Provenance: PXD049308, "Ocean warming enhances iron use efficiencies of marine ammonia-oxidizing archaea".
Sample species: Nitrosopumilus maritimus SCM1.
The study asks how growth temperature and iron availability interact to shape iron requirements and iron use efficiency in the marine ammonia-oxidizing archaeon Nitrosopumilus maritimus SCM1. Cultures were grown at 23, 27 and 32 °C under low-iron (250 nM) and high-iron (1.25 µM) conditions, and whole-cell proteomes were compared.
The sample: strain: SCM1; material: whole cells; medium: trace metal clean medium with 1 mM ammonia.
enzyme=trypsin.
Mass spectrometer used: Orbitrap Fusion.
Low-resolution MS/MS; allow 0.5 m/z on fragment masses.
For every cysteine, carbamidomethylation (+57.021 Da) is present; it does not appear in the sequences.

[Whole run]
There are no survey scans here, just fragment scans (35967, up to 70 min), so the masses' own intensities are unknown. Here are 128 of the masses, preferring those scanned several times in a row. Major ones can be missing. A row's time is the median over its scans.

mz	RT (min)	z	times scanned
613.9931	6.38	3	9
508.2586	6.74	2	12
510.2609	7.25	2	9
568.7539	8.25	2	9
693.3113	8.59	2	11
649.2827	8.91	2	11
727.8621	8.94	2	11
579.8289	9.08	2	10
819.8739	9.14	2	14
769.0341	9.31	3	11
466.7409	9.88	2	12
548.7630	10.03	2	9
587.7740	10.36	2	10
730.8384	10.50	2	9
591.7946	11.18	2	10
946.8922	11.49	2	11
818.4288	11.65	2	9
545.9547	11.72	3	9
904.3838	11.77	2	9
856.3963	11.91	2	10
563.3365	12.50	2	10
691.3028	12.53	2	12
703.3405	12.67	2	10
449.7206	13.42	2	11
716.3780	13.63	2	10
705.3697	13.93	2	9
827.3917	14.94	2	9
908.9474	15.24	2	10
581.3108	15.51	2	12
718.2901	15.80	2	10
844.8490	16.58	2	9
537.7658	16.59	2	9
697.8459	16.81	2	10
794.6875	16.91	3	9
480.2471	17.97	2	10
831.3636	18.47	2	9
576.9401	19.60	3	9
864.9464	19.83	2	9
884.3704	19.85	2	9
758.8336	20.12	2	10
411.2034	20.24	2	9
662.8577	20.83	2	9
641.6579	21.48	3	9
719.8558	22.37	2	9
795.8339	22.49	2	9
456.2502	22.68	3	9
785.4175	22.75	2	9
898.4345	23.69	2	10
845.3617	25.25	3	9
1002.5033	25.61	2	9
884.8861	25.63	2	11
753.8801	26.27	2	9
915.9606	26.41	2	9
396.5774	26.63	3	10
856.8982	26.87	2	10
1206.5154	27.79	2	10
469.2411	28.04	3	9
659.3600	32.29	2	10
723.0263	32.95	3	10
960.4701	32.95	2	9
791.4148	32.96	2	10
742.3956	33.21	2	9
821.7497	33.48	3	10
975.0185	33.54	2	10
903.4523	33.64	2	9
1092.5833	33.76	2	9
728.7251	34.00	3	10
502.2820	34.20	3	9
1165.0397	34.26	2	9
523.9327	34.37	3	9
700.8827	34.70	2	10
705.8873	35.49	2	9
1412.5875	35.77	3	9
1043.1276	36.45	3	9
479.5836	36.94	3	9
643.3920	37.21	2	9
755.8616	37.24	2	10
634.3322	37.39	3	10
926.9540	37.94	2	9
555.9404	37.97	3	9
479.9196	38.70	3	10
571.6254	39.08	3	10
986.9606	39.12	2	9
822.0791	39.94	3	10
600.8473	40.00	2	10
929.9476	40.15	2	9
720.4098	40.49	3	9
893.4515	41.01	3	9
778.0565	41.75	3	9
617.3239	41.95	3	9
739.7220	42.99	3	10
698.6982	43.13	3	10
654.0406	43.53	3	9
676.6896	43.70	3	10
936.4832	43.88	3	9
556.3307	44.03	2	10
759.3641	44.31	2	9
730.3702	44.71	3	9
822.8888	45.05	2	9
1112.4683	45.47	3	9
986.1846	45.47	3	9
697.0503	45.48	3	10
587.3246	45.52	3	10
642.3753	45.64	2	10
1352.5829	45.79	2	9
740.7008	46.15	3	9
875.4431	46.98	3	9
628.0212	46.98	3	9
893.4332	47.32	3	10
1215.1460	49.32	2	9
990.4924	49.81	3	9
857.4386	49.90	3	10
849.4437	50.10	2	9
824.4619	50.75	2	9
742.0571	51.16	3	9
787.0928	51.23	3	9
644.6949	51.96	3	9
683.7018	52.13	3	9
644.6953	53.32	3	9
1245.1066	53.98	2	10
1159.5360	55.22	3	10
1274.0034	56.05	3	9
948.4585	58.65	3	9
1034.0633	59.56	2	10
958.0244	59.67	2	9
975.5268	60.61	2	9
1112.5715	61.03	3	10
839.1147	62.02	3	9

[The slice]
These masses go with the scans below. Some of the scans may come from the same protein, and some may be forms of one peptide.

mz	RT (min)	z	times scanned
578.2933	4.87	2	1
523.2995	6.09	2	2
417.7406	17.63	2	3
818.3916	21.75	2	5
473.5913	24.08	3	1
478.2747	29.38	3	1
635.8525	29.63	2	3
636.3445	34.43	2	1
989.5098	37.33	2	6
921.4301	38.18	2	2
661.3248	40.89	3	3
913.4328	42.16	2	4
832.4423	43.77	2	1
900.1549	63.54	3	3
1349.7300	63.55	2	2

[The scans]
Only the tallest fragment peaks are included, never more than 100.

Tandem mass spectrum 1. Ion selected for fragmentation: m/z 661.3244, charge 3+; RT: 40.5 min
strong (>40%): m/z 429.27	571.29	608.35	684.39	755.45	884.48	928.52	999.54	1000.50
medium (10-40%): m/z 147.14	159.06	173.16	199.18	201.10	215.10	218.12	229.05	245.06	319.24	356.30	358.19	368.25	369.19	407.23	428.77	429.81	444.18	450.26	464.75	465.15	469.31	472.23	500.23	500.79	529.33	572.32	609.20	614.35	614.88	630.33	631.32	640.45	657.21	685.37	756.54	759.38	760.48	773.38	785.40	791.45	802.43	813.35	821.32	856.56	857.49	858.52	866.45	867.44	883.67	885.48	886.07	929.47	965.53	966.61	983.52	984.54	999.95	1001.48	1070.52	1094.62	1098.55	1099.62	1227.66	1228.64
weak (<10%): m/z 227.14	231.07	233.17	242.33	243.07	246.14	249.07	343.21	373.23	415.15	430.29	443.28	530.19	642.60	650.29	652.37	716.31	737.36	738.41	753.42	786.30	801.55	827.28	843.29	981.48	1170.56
Interpreted peaks: 147.14 (y(1)); 218.12 (y(2)); 319.24 (y(3)); 343.21 (b(3)); 407.23 (b(7) 2+); 450.26 (y(4)); 464.75 (b(8) 2+); 472.23 (b(4)); 500.23 (b(9) 2+); 571.29 (b(5)); 572.32 (b(5) M+1); 608.35 (y(6)); 609.20 (y(6) M+1); 614.35 (b(11) 2+); 650.29 (y(12) 2+); 684.39 (b(6)); 685.37 (b(6) M+1); 716.31 (b(13) 2+); 737.36 (y(7)-H2O); 738.41 (y(7)-NH3); 755.45 (y(7)); 756.54 (y(7) M+1); 785.40 (a(7)); 813.35 (b(7)); 866.45 (y(8)-H2O); 884.48 (y(8)); 885.48 (y(8) M+1); 928.52 (b(8)); 929.47 (b(8) M+1); 981.48 (b(9)-H2O); 983.52 (y(9)); 984.54 (y(9) M+1); 999.54 (b(9)); 1098.55 (b(10)); 1099.62 (b(10) M+1); 1227.66 (b(11)); 1228.64 (b(11) M+1)
Best hit: RADEVLEDAVEFGTMTAK - almost certain
Protein: SHOCT domain-containing protein (Nmar_1021, A9A3I5)

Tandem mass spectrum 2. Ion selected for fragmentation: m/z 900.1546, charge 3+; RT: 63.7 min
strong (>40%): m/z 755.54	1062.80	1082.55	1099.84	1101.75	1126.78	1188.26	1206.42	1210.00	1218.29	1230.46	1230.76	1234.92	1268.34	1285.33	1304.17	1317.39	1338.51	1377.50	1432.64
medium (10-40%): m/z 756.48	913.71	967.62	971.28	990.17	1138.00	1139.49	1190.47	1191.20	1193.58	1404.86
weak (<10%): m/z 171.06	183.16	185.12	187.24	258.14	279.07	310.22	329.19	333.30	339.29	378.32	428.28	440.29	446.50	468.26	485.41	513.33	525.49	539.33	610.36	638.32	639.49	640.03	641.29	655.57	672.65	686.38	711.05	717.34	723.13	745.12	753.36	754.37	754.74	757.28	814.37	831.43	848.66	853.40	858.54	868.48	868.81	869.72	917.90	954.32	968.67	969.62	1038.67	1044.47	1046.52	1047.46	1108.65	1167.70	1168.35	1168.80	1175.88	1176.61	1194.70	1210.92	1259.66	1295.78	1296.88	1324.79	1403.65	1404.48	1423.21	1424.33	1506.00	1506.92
Interpreted peaks: 171.06 (b(2)); 513.33 (b(5)); 639.49 (y(12)-H2O 2+); 717.34 (b(7)); 755.54 (y(7)); 756.48 (y(7) M+1); 868.48 (y(8)); 967.62 (y(9)); 968.67 (y(9) M+1); 1038.67 (y(10)); 1167.70 (y(11)); 1176.61 (b(11)-NH3); 1193.58 (b(11)); 1194.70 (b(11) M+1); 1295.78 (y(12)); 1296.88 (y(12) M+1); 1403.65 (b(13)); 1404.48 (b(13) M+1); 1506.00 (y(14))
Best hit: GLNDLGFEEAFPIQEAVIPVLLTGR - highly likely
Protein: DEAD/DEAH box helicase domain protein (Nmar_1182, A9A5S3)

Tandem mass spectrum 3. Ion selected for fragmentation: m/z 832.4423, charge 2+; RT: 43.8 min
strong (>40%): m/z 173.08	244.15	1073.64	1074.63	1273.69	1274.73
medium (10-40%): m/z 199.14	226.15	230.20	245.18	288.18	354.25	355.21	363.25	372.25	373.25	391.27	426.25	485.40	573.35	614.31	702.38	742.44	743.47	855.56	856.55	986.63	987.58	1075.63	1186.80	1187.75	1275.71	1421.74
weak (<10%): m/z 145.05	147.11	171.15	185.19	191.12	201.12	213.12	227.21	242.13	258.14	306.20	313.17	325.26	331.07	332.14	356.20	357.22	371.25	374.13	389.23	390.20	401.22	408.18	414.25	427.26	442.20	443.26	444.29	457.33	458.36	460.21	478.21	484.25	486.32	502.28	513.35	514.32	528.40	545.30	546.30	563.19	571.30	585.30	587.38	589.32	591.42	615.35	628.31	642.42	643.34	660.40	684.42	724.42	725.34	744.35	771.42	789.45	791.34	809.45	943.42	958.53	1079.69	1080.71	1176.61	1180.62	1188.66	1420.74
Interpreted peaks: 145.05 (a(2)); 147.11 (y(1)); 173.08 (b(2)); 226.15 (b(3)-H2O or y(2)-H2O); 244.15 (y(2) or b(3)); 354.25 (y(3)-H2O); 355.21 (y(3)-NH3); 356.20 (y(3)-NH3 M+1); 363.25 (a(4)); 372.25 (y(3)); 373.25 (b(4)-H2O); 374.13 (b(4)-H2O M+1); 391.27 (b(4)); 460.21 (b(5)-H2O); 478.21 (b(5)); 485.40 (y(4)); 486.32 (y(4) M+1); 573.35 (b(6)-H2O); 591.42 (b(6)); 614.31 (y(5)); 615.35 (y(5) M+1); 660.40 (b(7)-H2O); 724.42 (y(6)-H2O); 725.34 (y(6)-NH3); 742.44 (y(6)); 743.47 (y(6) M+1); 791.34 (b(8)-H2O); 809.45 (b(8)); 855.56 (y(7)); 986.63 (y(8)); 1073.64 (y(9)); 1074.63 (y(9) M+1); 1186.80 (y(10)); 1273.69 (y(11)); 1274.73 (y(11) M+1)
Best hit: TAAFSLSMLQEIQPK - almost certain
Protein: DEAD/DEAH box helicase domain protein (Nmar_1182, A9A5S3)

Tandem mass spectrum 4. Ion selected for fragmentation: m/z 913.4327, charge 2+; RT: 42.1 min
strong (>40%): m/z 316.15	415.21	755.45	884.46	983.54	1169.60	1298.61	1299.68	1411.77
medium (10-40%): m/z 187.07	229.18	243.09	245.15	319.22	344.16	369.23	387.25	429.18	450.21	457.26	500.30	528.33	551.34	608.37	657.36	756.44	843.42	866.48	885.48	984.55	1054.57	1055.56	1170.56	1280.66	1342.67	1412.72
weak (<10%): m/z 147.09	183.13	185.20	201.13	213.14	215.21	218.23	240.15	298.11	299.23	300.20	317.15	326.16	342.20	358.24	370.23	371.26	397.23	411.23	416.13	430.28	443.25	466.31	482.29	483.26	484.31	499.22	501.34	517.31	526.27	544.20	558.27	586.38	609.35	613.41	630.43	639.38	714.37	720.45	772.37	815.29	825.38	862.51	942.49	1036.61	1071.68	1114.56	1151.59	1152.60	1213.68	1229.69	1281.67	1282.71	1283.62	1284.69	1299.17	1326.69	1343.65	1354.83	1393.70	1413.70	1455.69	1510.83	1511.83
Relative to scan 1, the neutral mass is about 156.10 Da lighter. Recurring here: scan 1's y(1), y(2), y(3), y(4), y(6), y(7), y(8) and y(9). Shifted by that mass: that scan's b(3) to 187.07 (b(2) here), b(4) to 316.15 (b(3) here), b(5) to 415.21 (b(4) here), b(6) to 528.33 (b(5) here), b(7) to 657.36 (b(6) here).
Interpreted peaks: 147.09 (y(1)); 187.07 (b(2)); 201.13 (y(2)-NH3); 218.23 (y(2)); 298.11 (b(3)-H2O); 316.15 (b(3)); 319.22 (y(3)); 387.25 (a(4)); 397.23 (b(4)-H2O); 415.21 (b(4)); 416.13 (b(4) M+1); 450.21 (y(4)); 500.30 (a(5)); 528.33 (b(5)); 551.34 (y(5)); 608.37 (y(6)); 609.35 (y(6) M+1); 639.38 (b(6)-H2O); 657.36 (b(6)); 755.45 (y(7)); 756.44 (y(7) M+1); 772.37 (b(7)); 825.38 (b(8)-H2O); 843.42 (b(8)); 866.48 (y(8)-H2O); 884.46 (y(8)); 885.48 (y(8) M+1); 942.49 (b(9)); 983.54 (y(9)); 984.55 (y(9) M+1); 1036.61 (y(10)-H2O); 1054.57 (y(10)); 1055.56 (y(10) M+1); 1151.59 (y(11)-H2O); 1169.60 (y(11)); 1170.56 (y(11) M+1); 1280.66 (y(12)-H2O); 1298.61 (y(12)); 1393.70 (y(13)-H2O); 1411.77 (y(13)); 1412.72 (y(13) M+1); 1510.83 (y(14)); 1511.83 (y(14) M+1)
Best hit: ADEVLEDAVEFGTMTAK - almost certain
Protein: SHOCT domain-containing protein (Nmar_1021, A9A3I5)

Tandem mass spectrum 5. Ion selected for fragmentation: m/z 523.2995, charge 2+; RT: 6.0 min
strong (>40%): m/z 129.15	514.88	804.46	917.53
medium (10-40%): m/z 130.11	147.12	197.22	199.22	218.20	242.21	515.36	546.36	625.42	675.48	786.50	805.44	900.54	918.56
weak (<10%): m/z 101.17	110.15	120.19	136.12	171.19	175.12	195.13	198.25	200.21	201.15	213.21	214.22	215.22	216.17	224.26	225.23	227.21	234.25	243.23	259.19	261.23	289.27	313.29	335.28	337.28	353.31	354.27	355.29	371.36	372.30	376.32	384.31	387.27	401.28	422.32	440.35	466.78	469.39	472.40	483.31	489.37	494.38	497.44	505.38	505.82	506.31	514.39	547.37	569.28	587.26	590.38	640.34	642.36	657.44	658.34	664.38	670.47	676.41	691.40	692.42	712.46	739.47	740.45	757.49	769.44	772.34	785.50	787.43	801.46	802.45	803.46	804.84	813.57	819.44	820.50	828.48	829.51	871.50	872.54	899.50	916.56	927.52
Interpreted peaks: 101.17 (a(1)); 129.15 (y(1)-H2O); 147.12 (y(1)); 218.20 (y(2)); 224.26 (b(2)-H2O); 225.23 (b(2)-NH3); 242.21 (b(2)); 289.27 (y(3)); 353.31 (b(3)-H2O); 354.27 (b(3)-NH3); 376.32 (y(4)); 483.31 (b(4)-NH3); 489.37 (y(5)); 514.39 (precursor-H2O 2+); 546.36 (y(6)); 547.37 (y(6) M+1); 657.44 (y(7)-H2O); 658.34 (y(7)-NH3); 670.47 (b(6)); 675.48 (y(7)); 676.41 (y(7) M+1); 739.47 (b(7)-H2O); 757.49 (b(7)); 786.50 (y(8)-H2O); 804.46 (y(8)); 828.48 (b(8)); 829.51 (b(8) M+1); 899.50 (b(9)); 900.54 (y(9)-NH3); 917.53 (y(9)); 918.56 (y(9) M+1)
Best hit: KIEEGLSAAK - almost certain
Protein: SHOCT domain-containing protein (Nmar_1021, A9A3I5)

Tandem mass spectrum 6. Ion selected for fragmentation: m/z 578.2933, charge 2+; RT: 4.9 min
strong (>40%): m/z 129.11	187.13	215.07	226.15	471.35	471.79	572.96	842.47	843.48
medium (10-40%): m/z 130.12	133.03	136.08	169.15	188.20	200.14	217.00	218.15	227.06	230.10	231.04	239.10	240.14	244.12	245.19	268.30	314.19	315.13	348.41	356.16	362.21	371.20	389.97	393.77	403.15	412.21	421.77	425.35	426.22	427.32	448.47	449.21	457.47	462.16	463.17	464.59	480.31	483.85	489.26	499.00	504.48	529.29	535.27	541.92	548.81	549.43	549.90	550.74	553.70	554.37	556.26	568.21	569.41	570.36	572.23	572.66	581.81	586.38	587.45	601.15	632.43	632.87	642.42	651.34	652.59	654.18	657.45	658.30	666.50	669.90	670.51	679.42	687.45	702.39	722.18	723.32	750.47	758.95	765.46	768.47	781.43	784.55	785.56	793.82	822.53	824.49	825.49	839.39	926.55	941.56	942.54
Interpreted peaks: 129.11 (y(1)-H2O); 187.13 (a(2)); 215.07 (b(2)); 314.19 (b(3)); 371.20 (b(4)); 449.21 (y(5)); 471.35 (y(10) 2+ or a(5)); 586.38 (y(6)); 657.45 (y(7)); 824.49 (y(9)-H2O); 825.49 (y(9)-H2O M+1); 842.47 (y(9)); 843.48 (y(9) M+1); 941.56 (y(10))
Best hit: DVVGQAHTGSGK - almost certain
Protein: DEAD/DEAH box helicase domain protein (Nmar_1182, A9A5S3)

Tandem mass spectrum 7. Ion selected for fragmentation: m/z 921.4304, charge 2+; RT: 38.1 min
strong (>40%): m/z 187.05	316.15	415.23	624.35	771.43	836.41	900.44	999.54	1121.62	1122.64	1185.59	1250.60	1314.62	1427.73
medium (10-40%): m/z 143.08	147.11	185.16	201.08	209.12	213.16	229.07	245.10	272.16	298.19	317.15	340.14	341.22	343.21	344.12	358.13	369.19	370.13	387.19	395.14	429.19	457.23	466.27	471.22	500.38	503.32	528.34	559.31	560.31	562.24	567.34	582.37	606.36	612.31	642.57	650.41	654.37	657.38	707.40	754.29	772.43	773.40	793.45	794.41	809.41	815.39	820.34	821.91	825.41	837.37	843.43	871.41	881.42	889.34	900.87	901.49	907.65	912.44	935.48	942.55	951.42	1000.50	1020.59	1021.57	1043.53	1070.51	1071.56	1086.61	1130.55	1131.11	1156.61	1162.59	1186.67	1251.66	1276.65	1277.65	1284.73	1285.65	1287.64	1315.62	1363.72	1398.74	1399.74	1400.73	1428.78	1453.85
Relative to scan 4, the neutral mass is about 16.00 Da heavier. Shared peaks include that scan's b(2), b(3), b(4), b(5), b(6), b(8), b(9) and y(1). Moved by the same mass: scan 4's y(4) to 466.27, y(5) to 567.34, y(6) to 624.35, y(7) to 771.43, y(8) to 900.44.
Interpreted peaks: 147.11 (y(1)); 187.05 (b(2)); 298.19 (b(3)-H2O); 316.15 (b(3)); 387.19 (a(4)); 415.23 (b(4)); 466.27 (y(4)); 500.38 (y(9) 2+ or a(5)); 528.34 (b(5)); 567.34 (y(5)); 606.36 (y(6)-H2O); 624.35 (y(6)); 657.38 (b(6)); 754.29 (b(7)-H2O or y(7)-NH3); 771.43 (y(7)); 815.39 (a(8)); 825.41 (b(8)-H2O); 843.43 (b(8)); 900.44 (y(8)); 912.44 (precursor-H2O 2+); 942.55 (b(9)); 999.54 (y(9)); 1000.50 (y(9) M+1); 1043.53 (a(10)); 1070.51 (y(10)); 1185.59 (y(11)); 1186.67 (y(11) M+1); 1314.62 (y(12)); 1315.62 (y(12) M+1); 1427.73 (y(13)); 1428.78 (y(13) M+1)
Best hit: ADEVLEDAVEFGTM[Oxidation]TAK - almost certain
Protein: SHOCT domain-containing protein (Nmar_1021, A9A3I5)

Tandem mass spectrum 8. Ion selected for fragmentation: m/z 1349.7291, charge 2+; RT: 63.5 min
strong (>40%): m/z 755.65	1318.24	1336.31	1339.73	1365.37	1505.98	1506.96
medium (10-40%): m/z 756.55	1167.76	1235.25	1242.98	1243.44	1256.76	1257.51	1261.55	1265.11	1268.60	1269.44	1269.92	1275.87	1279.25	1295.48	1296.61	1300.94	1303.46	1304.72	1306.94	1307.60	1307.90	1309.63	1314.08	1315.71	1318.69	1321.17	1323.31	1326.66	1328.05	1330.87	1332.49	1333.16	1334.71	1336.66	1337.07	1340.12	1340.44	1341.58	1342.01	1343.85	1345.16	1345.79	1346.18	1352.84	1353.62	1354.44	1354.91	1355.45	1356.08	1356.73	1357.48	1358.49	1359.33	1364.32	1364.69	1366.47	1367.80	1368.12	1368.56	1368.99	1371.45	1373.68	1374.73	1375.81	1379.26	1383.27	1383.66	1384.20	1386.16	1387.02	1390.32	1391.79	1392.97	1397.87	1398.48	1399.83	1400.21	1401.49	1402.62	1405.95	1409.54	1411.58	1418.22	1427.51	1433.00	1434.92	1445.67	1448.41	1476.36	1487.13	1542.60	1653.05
Same neutral mass as scan 2, in a different charge state and at about the same time. The peaks in common include that scan's y(7), y(11) and y(14).
Interpreted peaks: 755.65 (y(7)); 756.55 (y(7) M+1); 1167.76 (y(11)); 1321.17 (y(24) 2+); 1505.98 (y(14)); 1506.96 (y(14) M+1); 1653.05 (y(15))
Best hit: GLNDLGFEEAFPIQEAVIPVLLTGR - highly likely
Protein: DEAD/DEAH box helicase domain protein (Nmar_1182, A9A5S3)

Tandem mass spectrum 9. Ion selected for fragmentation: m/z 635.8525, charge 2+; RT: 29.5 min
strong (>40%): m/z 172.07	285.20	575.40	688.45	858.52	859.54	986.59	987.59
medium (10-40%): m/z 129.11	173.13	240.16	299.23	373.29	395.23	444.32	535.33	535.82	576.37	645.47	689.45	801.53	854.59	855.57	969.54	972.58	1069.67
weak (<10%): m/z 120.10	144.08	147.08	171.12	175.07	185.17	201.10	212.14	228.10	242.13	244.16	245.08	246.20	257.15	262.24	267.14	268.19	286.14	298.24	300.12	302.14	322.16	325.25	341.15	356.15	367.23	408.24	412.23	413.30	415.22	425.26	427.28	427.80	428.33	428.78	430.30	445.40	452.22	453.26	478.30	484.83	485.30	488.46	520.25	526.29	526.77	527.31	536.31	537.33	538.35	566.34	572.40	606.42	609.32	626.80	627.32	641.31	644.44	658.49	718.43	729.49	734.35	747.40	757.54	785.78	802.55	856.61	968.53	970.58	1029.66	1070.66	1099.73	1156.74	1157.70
Interpreted peaks: 144.08 (a(2)); 172.07 (b(2)); 175.07 (y(1)); 257.15 (a(3)); 267.14 (b(3)-H2O); 268.19 (b(3)-NH3); 285.20 (b(3)); 373.29 (y(3)); 395.23 (b(4)-H2O); 413.30 (b(4)); 427.28 (y(4)-NH3); 444.32 (y(4)); 445.40 (y(4) M+1); 452.22 (b(5)-H2O); 453.26 (b(5)-NH3); 566.34 (b(6)-NH3); 575.40 (y(5)); 576.37 (y(5) M+1); 688.45 (y(6)); 689.45 (y(6) M+1); 801.53 (y(7)); 802.55 (y(7) M+1); 858.52 (y(8)); 859.54 (y(8) M+1); 968.53 (y(9)-H2O); 969.54 (y(9)-NH3); 970.58 (y(9)-NH3 M+1); 986.59 (y(9)); 987.59 (y(9) M+1); 1099.73 (y(10)); 1156.74 (y(11)); 1157.70 (y(11) M+1)
Best hit: NGIQGLIMAPTR - almost certain
Protein: DEAD/DEAH box helicase domain protein (Nmar_1182, A9A5S3)

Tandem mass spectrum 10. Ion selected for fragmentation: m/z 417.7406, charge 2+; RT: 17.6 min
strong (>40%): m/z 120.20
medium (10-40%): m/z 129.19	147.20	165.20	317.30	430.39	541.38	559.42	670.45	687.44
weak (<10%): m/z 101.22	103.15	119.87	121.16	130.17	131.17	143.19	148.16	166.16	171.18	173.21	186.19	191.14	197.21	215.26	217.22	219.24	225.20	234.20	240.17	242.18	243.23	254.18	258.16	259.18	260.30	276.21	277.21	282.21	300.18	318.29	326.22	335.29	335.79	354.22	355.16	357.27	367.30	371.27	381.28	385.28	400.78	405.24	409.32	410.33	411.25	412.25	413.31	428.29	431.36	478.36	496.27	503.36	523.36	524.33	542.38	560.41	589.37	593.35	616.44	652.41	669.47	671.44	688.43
Interpreted peaks: 129.19 (y(1)-H2O); 147.20 (y(1)); 242.18 (y(2)-H2O); 258.16 (b(2)-H2O); 259.18 (b(2)-NH3); 260.30 (y(2)); 276.21 (b(2)); 300.18 (y(3)-NH3); 317.30 (y(3)); 430.39 (y(4)); 431.36 (y(4) M+1); 541.38 (y(5)-H2O); 559.42 (y(5)); 560.41 (y(5) M+1); 669.47 (y(6)-H2O); 670.45 (b(6)-H2O or y(6)-NH3); 687.44 (y(6)); 688.43 (b(6))
Best hit: FQELGLK - almost certain
Protein: DEAD/DEAH box helicase domain protein (Nmar_1182, A9A5S3)

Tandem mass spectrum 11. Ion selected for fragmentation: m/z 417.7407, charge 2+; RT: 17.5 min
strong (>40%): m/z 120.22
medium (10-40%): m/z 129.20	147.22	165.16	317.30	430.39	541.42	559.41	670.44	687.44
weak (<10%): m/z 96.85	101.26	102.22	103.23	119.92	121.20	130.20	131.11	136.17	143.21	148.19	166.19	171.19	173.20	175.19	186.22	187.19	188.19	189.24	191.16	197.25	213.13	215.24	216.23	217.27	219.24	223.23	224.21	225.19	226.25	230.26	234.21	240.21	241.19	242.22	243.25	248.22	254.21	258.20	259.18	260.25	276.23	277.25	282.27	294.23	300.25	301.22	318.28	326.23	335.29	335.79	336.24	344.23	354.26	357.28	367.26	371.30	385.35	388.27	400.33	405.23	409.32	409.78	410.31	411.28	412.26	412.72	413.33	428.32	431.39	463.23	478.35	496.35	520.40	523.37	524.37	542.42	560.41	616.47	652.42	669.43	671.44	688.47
Same precursor as scan 10 and at about the same time. Recurring here: scan 10's b(2), b(6), y(1), y(2), y(3), y(4), y(5) and y(6).
Interpreted peaks: 129.20 (y(1)-H2O); 147.22 (y(1)); 242.22 (y(2)-H2O); 258.20 (b(2)-H2O); 259.18 (b(2)-NH3); 260.25 (y(2)); 276.23 (b(2)); 300.25 (y(3)-NH3); 317.30 (y(3)); 405.23 (b(3)); 430.39 (y(4)); 431.39 (y(4) M+1); 541.42 (y(5)-H2O); 559.41 (y(5)); 560.41 (y(5) M+1); 669.43 (y(6)-H2O); 670.44 (b(6)-H2O or y(6)-NH3); 687.44 (y(6)); 688.47 (b(6))
Best hit: FQELGLK - almost certain
Protein: DEAD/DEAH box helicase domain protein (Nmar_1182, A9A5S3)

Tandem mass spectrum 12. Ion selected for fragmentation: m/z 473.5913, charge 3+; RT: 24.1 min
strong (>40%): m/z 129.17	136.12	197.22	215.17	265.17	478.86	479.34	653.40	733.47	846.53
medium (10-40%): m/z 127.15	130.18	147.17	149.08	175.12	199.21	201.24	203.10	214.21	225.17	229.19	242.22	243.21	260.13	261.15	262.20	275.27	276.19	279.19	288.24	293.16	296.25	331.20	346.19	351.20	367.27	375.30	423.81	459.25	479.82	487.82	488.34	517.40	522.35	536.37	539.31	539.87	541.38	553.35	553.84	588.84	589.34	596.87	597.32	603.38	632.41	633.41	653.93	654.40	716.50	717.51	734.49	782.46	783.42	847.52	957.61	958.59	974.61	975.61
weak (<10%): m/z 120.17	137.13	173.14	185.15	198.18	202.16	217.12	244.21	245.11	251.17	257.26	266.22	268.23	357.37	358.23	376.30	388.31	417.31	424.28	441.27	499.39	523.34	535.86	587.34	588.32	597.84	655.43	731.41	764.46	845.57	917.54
Interpreted peaks: 129.17 (y(1)-H2O); 147.17 (y(1)); 215.17 (a(2)); 225.17 (b(2)-H2O); 243.21 (b(2)); 257.26 (y(2)-H2O); 275.27 (y(2)); 296.25 (b(3)-H2O); 367.27 (y(6) 2+); 388.31 (y(3)); 417.31 (a(4)); 423.81 (y(7) 2+); 487.82 (y(8) 2+); 499.39 (y(4)-H2O); 517.40 (y(4)); 553.35 (y(9) 2+); 588.84 (y(10) 2+); 632.41 (y(5)); 633.41 (y(5) M+1); 733.47 (y(6)); 734.49 (y(6) M+1); 846.53 (y(7)); 847.52 (y(7) M+1); 974.61 (y(8)); 975.61 (y(8) M+1)
Best hit: ELAMQITDEIKK - almost certain
Protein: DEAD/DEAH box helicase domain protein (Nmar_1182, A9A5S3)

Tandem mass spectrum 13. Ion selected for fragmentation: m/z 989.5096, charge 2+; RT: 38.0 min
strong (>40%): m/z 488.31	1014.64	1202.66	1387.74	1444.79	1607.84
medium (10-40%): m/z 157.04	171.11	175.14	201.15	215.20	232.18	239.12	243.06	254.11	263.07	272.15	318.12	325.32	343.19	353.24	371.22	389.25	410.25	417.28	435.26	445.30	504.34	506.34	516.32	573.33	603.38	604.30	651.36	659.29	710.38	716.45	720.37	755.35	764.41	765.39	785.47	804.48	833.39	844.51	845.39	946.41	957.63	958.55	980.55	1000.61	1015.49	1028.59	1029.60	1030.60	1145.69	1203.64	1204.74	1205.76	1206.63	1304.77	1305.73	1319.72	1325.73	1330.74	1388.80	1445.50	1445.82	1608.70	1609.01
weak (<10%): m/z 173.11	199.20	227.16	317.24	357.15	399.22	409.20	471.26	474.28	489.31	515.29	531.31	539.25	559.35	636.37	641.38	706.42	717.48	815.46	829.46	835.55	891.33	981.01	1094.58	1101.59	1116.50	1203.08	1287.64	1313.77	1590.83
Interpreted peaks: 171.11 (b(2)); 175.14 (y(1)); 254.11 (b(3)-H2O); 272.15 (b(3)); 343.19 (a(4)); 353.24 (b(4)-H2O); 371.22 (b(4)); 417.28 (y(3)); 488.31 (y(4)); 489.31 (y(4) M+1); 506.34 (a(5)); 516.32 (b(5)-H2O); 573.33 (b(6)-H2O); 603.38 (y(5)); 716.45 (y(6)); 717.48 (y(6) M+1); 804.48 (y(15) 2+); 815.46 (b(9)-H2O); 833.39 (b(9)); 844.51 (y(7)); 845.39 (y(7) M+1); 946.41 (b(10)-H2O); 957.63 (y(8)); 980.55 (precursor-H2O 2+); 1014.64 (y(9)); 1015.49 (y(9) M+1); 1145.69 (y(10)); 1202.66 (y(11)); 1330.74 (y(12)); 1387.74 (y(13)); 1388.80 (y(13) M+1); 1444.79 (y(14)); 1590.83 (y(15)-NH3); 1607.84 (y(15)); 1608.70 (y(15) M+1)
Best hit: VATVYGGQGMGLQLDALER - almost certain
Protein: DEAD/DEAH box helicase domain protein (Nmar_1182, A9A5S3)

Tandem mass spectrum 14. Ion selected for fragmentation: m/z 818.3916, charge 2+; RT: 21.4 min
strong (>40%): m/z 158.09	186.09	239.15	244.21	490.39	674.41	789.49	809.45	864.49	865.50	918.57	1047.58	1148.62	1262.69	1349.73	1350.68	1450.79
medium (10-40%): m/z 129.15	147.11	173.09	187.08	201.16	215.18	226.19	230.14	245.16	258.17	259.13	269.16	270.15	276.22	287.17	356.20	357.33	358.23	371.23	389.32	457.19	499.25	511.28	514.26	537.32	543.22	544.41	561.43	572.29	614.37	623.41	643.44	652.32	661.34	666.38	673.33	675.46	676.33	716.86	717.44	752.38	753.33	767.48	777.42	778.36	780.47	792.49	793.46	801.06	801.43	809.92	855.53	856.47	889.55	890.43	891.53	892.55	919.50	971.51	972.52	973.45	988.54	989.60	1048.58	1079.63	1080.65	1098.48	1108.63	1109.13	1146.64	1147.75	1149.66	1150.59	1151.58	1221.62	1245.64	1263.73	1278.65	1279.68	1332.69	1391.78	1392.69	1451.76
Interpreted peaks: 129.15 (y(1)-H2O); 147.11 (y(1)); 158.09 (a(2)); 186.09 (b(2)); 258.17 (y(2)-H2O); 269.16 (b(3)-H2O); 276.22 (y(2)); 287.17 (b(3)); 356.20 (b(4)-H2O); 389.32 (y(3)); 490.39 (y(4)); 544.41 (y(5)-NH3); 561.43 (y(5)); 572.29 (b(6)-NH3); 674.41 (y(6)); 675.46 (y(6) M+1); 789.49 (y(7)); 809.45 (precursor-H2O 2+); 918.57 (y(8)); 919.50 (y(8) M+1); 1047.58 (y(9)); 1048.58 (y(9) M+1); 1146.64 (b(11)); 1147.75 (b(11) M+1); 1148.62 (y(10)); 1149.66 (y(10) M+1); 1245.64 (y(11)-NH3); 1262.69 (y(11)); 1263.73 (y(11) M+1); 1349.73 (y(12)); 1350.68 (y(12) M+1); 1450.79 (y(13)); 1451.76 (y(13) M+1)
Best hit: NATSNTEEDLATLEK - almost certain
Protein: SHOCT domain-containing protein (Nmar_1021, A9A3I5)

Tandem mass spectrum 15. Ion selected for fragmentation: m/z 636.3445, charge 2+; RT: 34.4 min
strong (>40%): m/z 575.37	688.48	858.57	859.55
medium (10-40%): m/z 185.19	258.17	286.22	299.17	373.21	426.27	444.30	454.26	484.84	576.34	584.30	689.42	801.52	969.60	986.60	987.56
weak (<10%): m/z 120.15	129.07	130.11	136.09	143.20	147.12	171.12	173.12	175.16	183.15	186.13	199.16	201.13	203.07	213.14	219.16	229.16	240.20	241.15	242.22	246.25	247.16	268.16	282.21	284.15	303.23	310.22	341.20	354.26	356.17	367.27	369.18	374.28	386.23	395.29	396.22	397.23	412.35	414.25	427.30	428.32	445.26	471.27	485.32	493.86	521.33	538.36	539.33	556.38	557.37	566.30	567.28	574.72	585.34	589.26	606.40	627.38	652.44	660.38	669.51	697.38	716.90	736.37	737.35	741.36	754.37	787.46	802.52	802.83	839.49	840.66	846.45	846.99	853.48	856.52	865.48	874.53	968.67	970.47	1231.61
Relative to scan 9, the neutral mass is about 0.98 Da heavier. Recurring here: scan 9's y(1), y(3), y(4), y(5), y(6), y(7), y(8) and y(9).
Interpreted peaks: 173.12 (b(2)); 175.16 (y(1)); 258.17 (a(3) or y(2)-H2O); 268.16 (b(3)-H2O); 286.22 (b(3)); 373.21 (y(3)); 374.28 (y(3) M+1); 386.23 (a(4)); 397.23 (b(4)-NH3); 414.25 (b(4)); 426.27 (y(4)-H2O); 444.30 (y(4)); 445.26 (y(4) M+1); 454.26 (b(5)-NH3); 471.27 (b(5)); 484.84 (y(9)-H2O 2+); 493.86 (y(9) 2+); 556.38 (a(6)); 566.30 (b(6)-H2O); 575.37 (y(5)); 576.34 (y(5) M+1); 584.30 (b(6)); 585.34 (b(6) M+1); 688.48 (y(6)); 689.42 (y(6) M+1); 697.38 (b(7)); 801.52 (y(7)); 802.52 (y(7) M+1); 858.57 (y(8)); 859.55 (y(8) M+1); 969.60 (y(9)-NH3); 970.47 (y(9)-NH3 M+1); 986.60 (y(9)); 987.56 (y(9) M+1)
Best hit: N[Deamidated]GIQGLIMAPTR - almost certain
Protein: DEAD/DEAH box helicase domain protein (Nmar_1182, A9A5S3)

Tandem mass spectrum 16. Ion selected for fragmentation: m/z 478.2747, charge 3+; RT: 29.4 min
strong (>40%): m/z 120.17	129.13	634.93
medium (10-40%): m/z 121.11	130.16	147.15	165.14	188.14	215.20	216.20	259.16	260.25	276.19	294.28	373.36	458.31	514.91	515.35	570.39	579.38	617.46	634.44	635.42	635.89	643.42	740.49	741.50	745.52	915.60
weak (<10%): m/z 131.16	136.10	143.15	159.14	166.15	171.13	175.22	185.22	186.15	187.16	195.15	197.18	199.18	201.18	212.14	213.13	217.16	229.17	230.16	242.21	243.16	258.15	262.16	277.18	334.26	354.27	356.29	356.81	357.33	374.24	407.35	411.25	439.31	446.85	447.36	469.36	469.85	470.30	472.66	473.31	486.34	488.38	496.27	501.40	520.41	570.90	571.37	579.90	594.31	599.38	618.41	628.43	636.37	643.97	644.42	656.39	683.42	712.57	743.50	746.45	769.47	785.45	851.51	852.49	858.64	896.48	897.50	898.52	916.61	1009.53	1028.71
Relative to scan 11, this peptide measures about 598.34 Da heavier. Recurring here: that scan's b(2), y(1) and y(2). Shifted by that mass: scan 11's y(3) to 915.60 (y(8) here), y(4) to 1028.71 (y(9) here).
Interpreted peaks: 120.17 (imm(F)); 129.13 (y(1)-H2O); 147.15 (y(1)); 242.21 (y(2)-H2O); 258.15 (b(2)-H2O); 259.16 (b(2)-NH3); 260.25 (y(2)); 276.19 (b(2)); 356.29 (y(3)-NH3); 373.36 (y(3)); 374.24 (y(3) M+1); 458.31 (y(8) 2+); 473.31 (b(8) 2+); 488.38 (y(4)); 514.91 (y(9) 2+); 570.39 (y(10)-H2O 2+); 579.38 (y(10) 2+); 599.38 (y(5)-H2O); 617.46 (y(5)); 618.41 (y(5) M+1); 643.42 (y(11) 2+); 745.52 (y(6)); 746.45 (y(6) M+1); 858.64 (y(7)); 915.60 (y(8)); 916.61 (y(8) M+1); 1028.71 (y(9))
Best hit: FQELGLKEDILK - almost certain
Protein: DEAD/DEAH box helicase domain protein (Nmar_1182, A9A5S3)

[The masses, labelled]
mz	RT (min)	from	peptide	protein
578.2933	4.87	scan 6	DVVGQAHTGSGK	DEAD/DEAH box helicase domain protein (A9A5S3)
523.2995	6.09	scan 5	KIEEGLSAAK	SHOCT domain-containing protein (A9A3I5)
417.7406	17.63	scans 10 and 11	FQELGLK	DEAD/DEAH box helicase domain protein (A9A5S3)
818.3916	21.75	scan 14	NATSNTEEDLATLEK	SHOCT domain-containing protein (A9A3I5)
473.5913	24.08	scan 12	ELAMQITDEIKK	DEAD/DEAH box helicase domain protein (A9A5S3)
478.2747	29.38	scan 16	FQELGLKEDILK	DEAD/DEAH box helicase domain protein (A9A5S3)
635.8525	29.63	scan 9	NGIQGLIMAPTR	DEAD/DEAH box helicase domain protein (A9A5S3)
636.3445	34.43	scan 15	N[Deamidated]GIQGLIMAPTR	DEAD/DEAH box helicase domain protein (A9A5S3)
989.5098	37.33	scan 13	VATVYGGQGMGLQLDALER	DEAD/DEAH box helicase domain protein (A9A5S3)
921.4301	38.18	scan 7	ADEVLEDAVEFGTM[Oxidation]TAK	SHOCT domain-containing protein (A9A3I5)
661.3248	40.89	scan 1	RADEVLEDAVEFGTMTAK	SHOCT domain-containing protein (A9A3I5)
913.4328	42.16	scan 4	ADEVLEDAVEFGTMTAK	SHOCT domain-containing protein (A9A3I5)
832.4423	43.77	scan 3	TAAFSLSMLQEIQPK	DEAD/DEAH box helicase domain protein (A9A5S3)
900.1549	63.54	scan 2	GLNDLGFEEAFPIQEAVIPVLLTGR	DEAD/DEAH box helicase domain protein (A9A5S3)
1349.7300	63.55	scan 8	GLNDLGFEEAFPIQEAVIPVLLTGR	DEAD/DEAH box helicase domain protein (A9A5S3)

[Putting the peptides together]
- Scans 1, 4, 5, 7 and 14: 4 peptides of SHOCT domain-containing protein (Nmar_1021, A9A3I5). These scans cover residues 27-44 and 71-95 of its 121 residues.
- Scans 2, 3, 6, 8, 9, 10, 11, 12, 13, 15 and 16: 8 peptides of DEAD/DEAH box helicase domain protein (Nmar_1182, A9A5S3). These scans cover residues 4-91 and 100-118 of its 440 residues.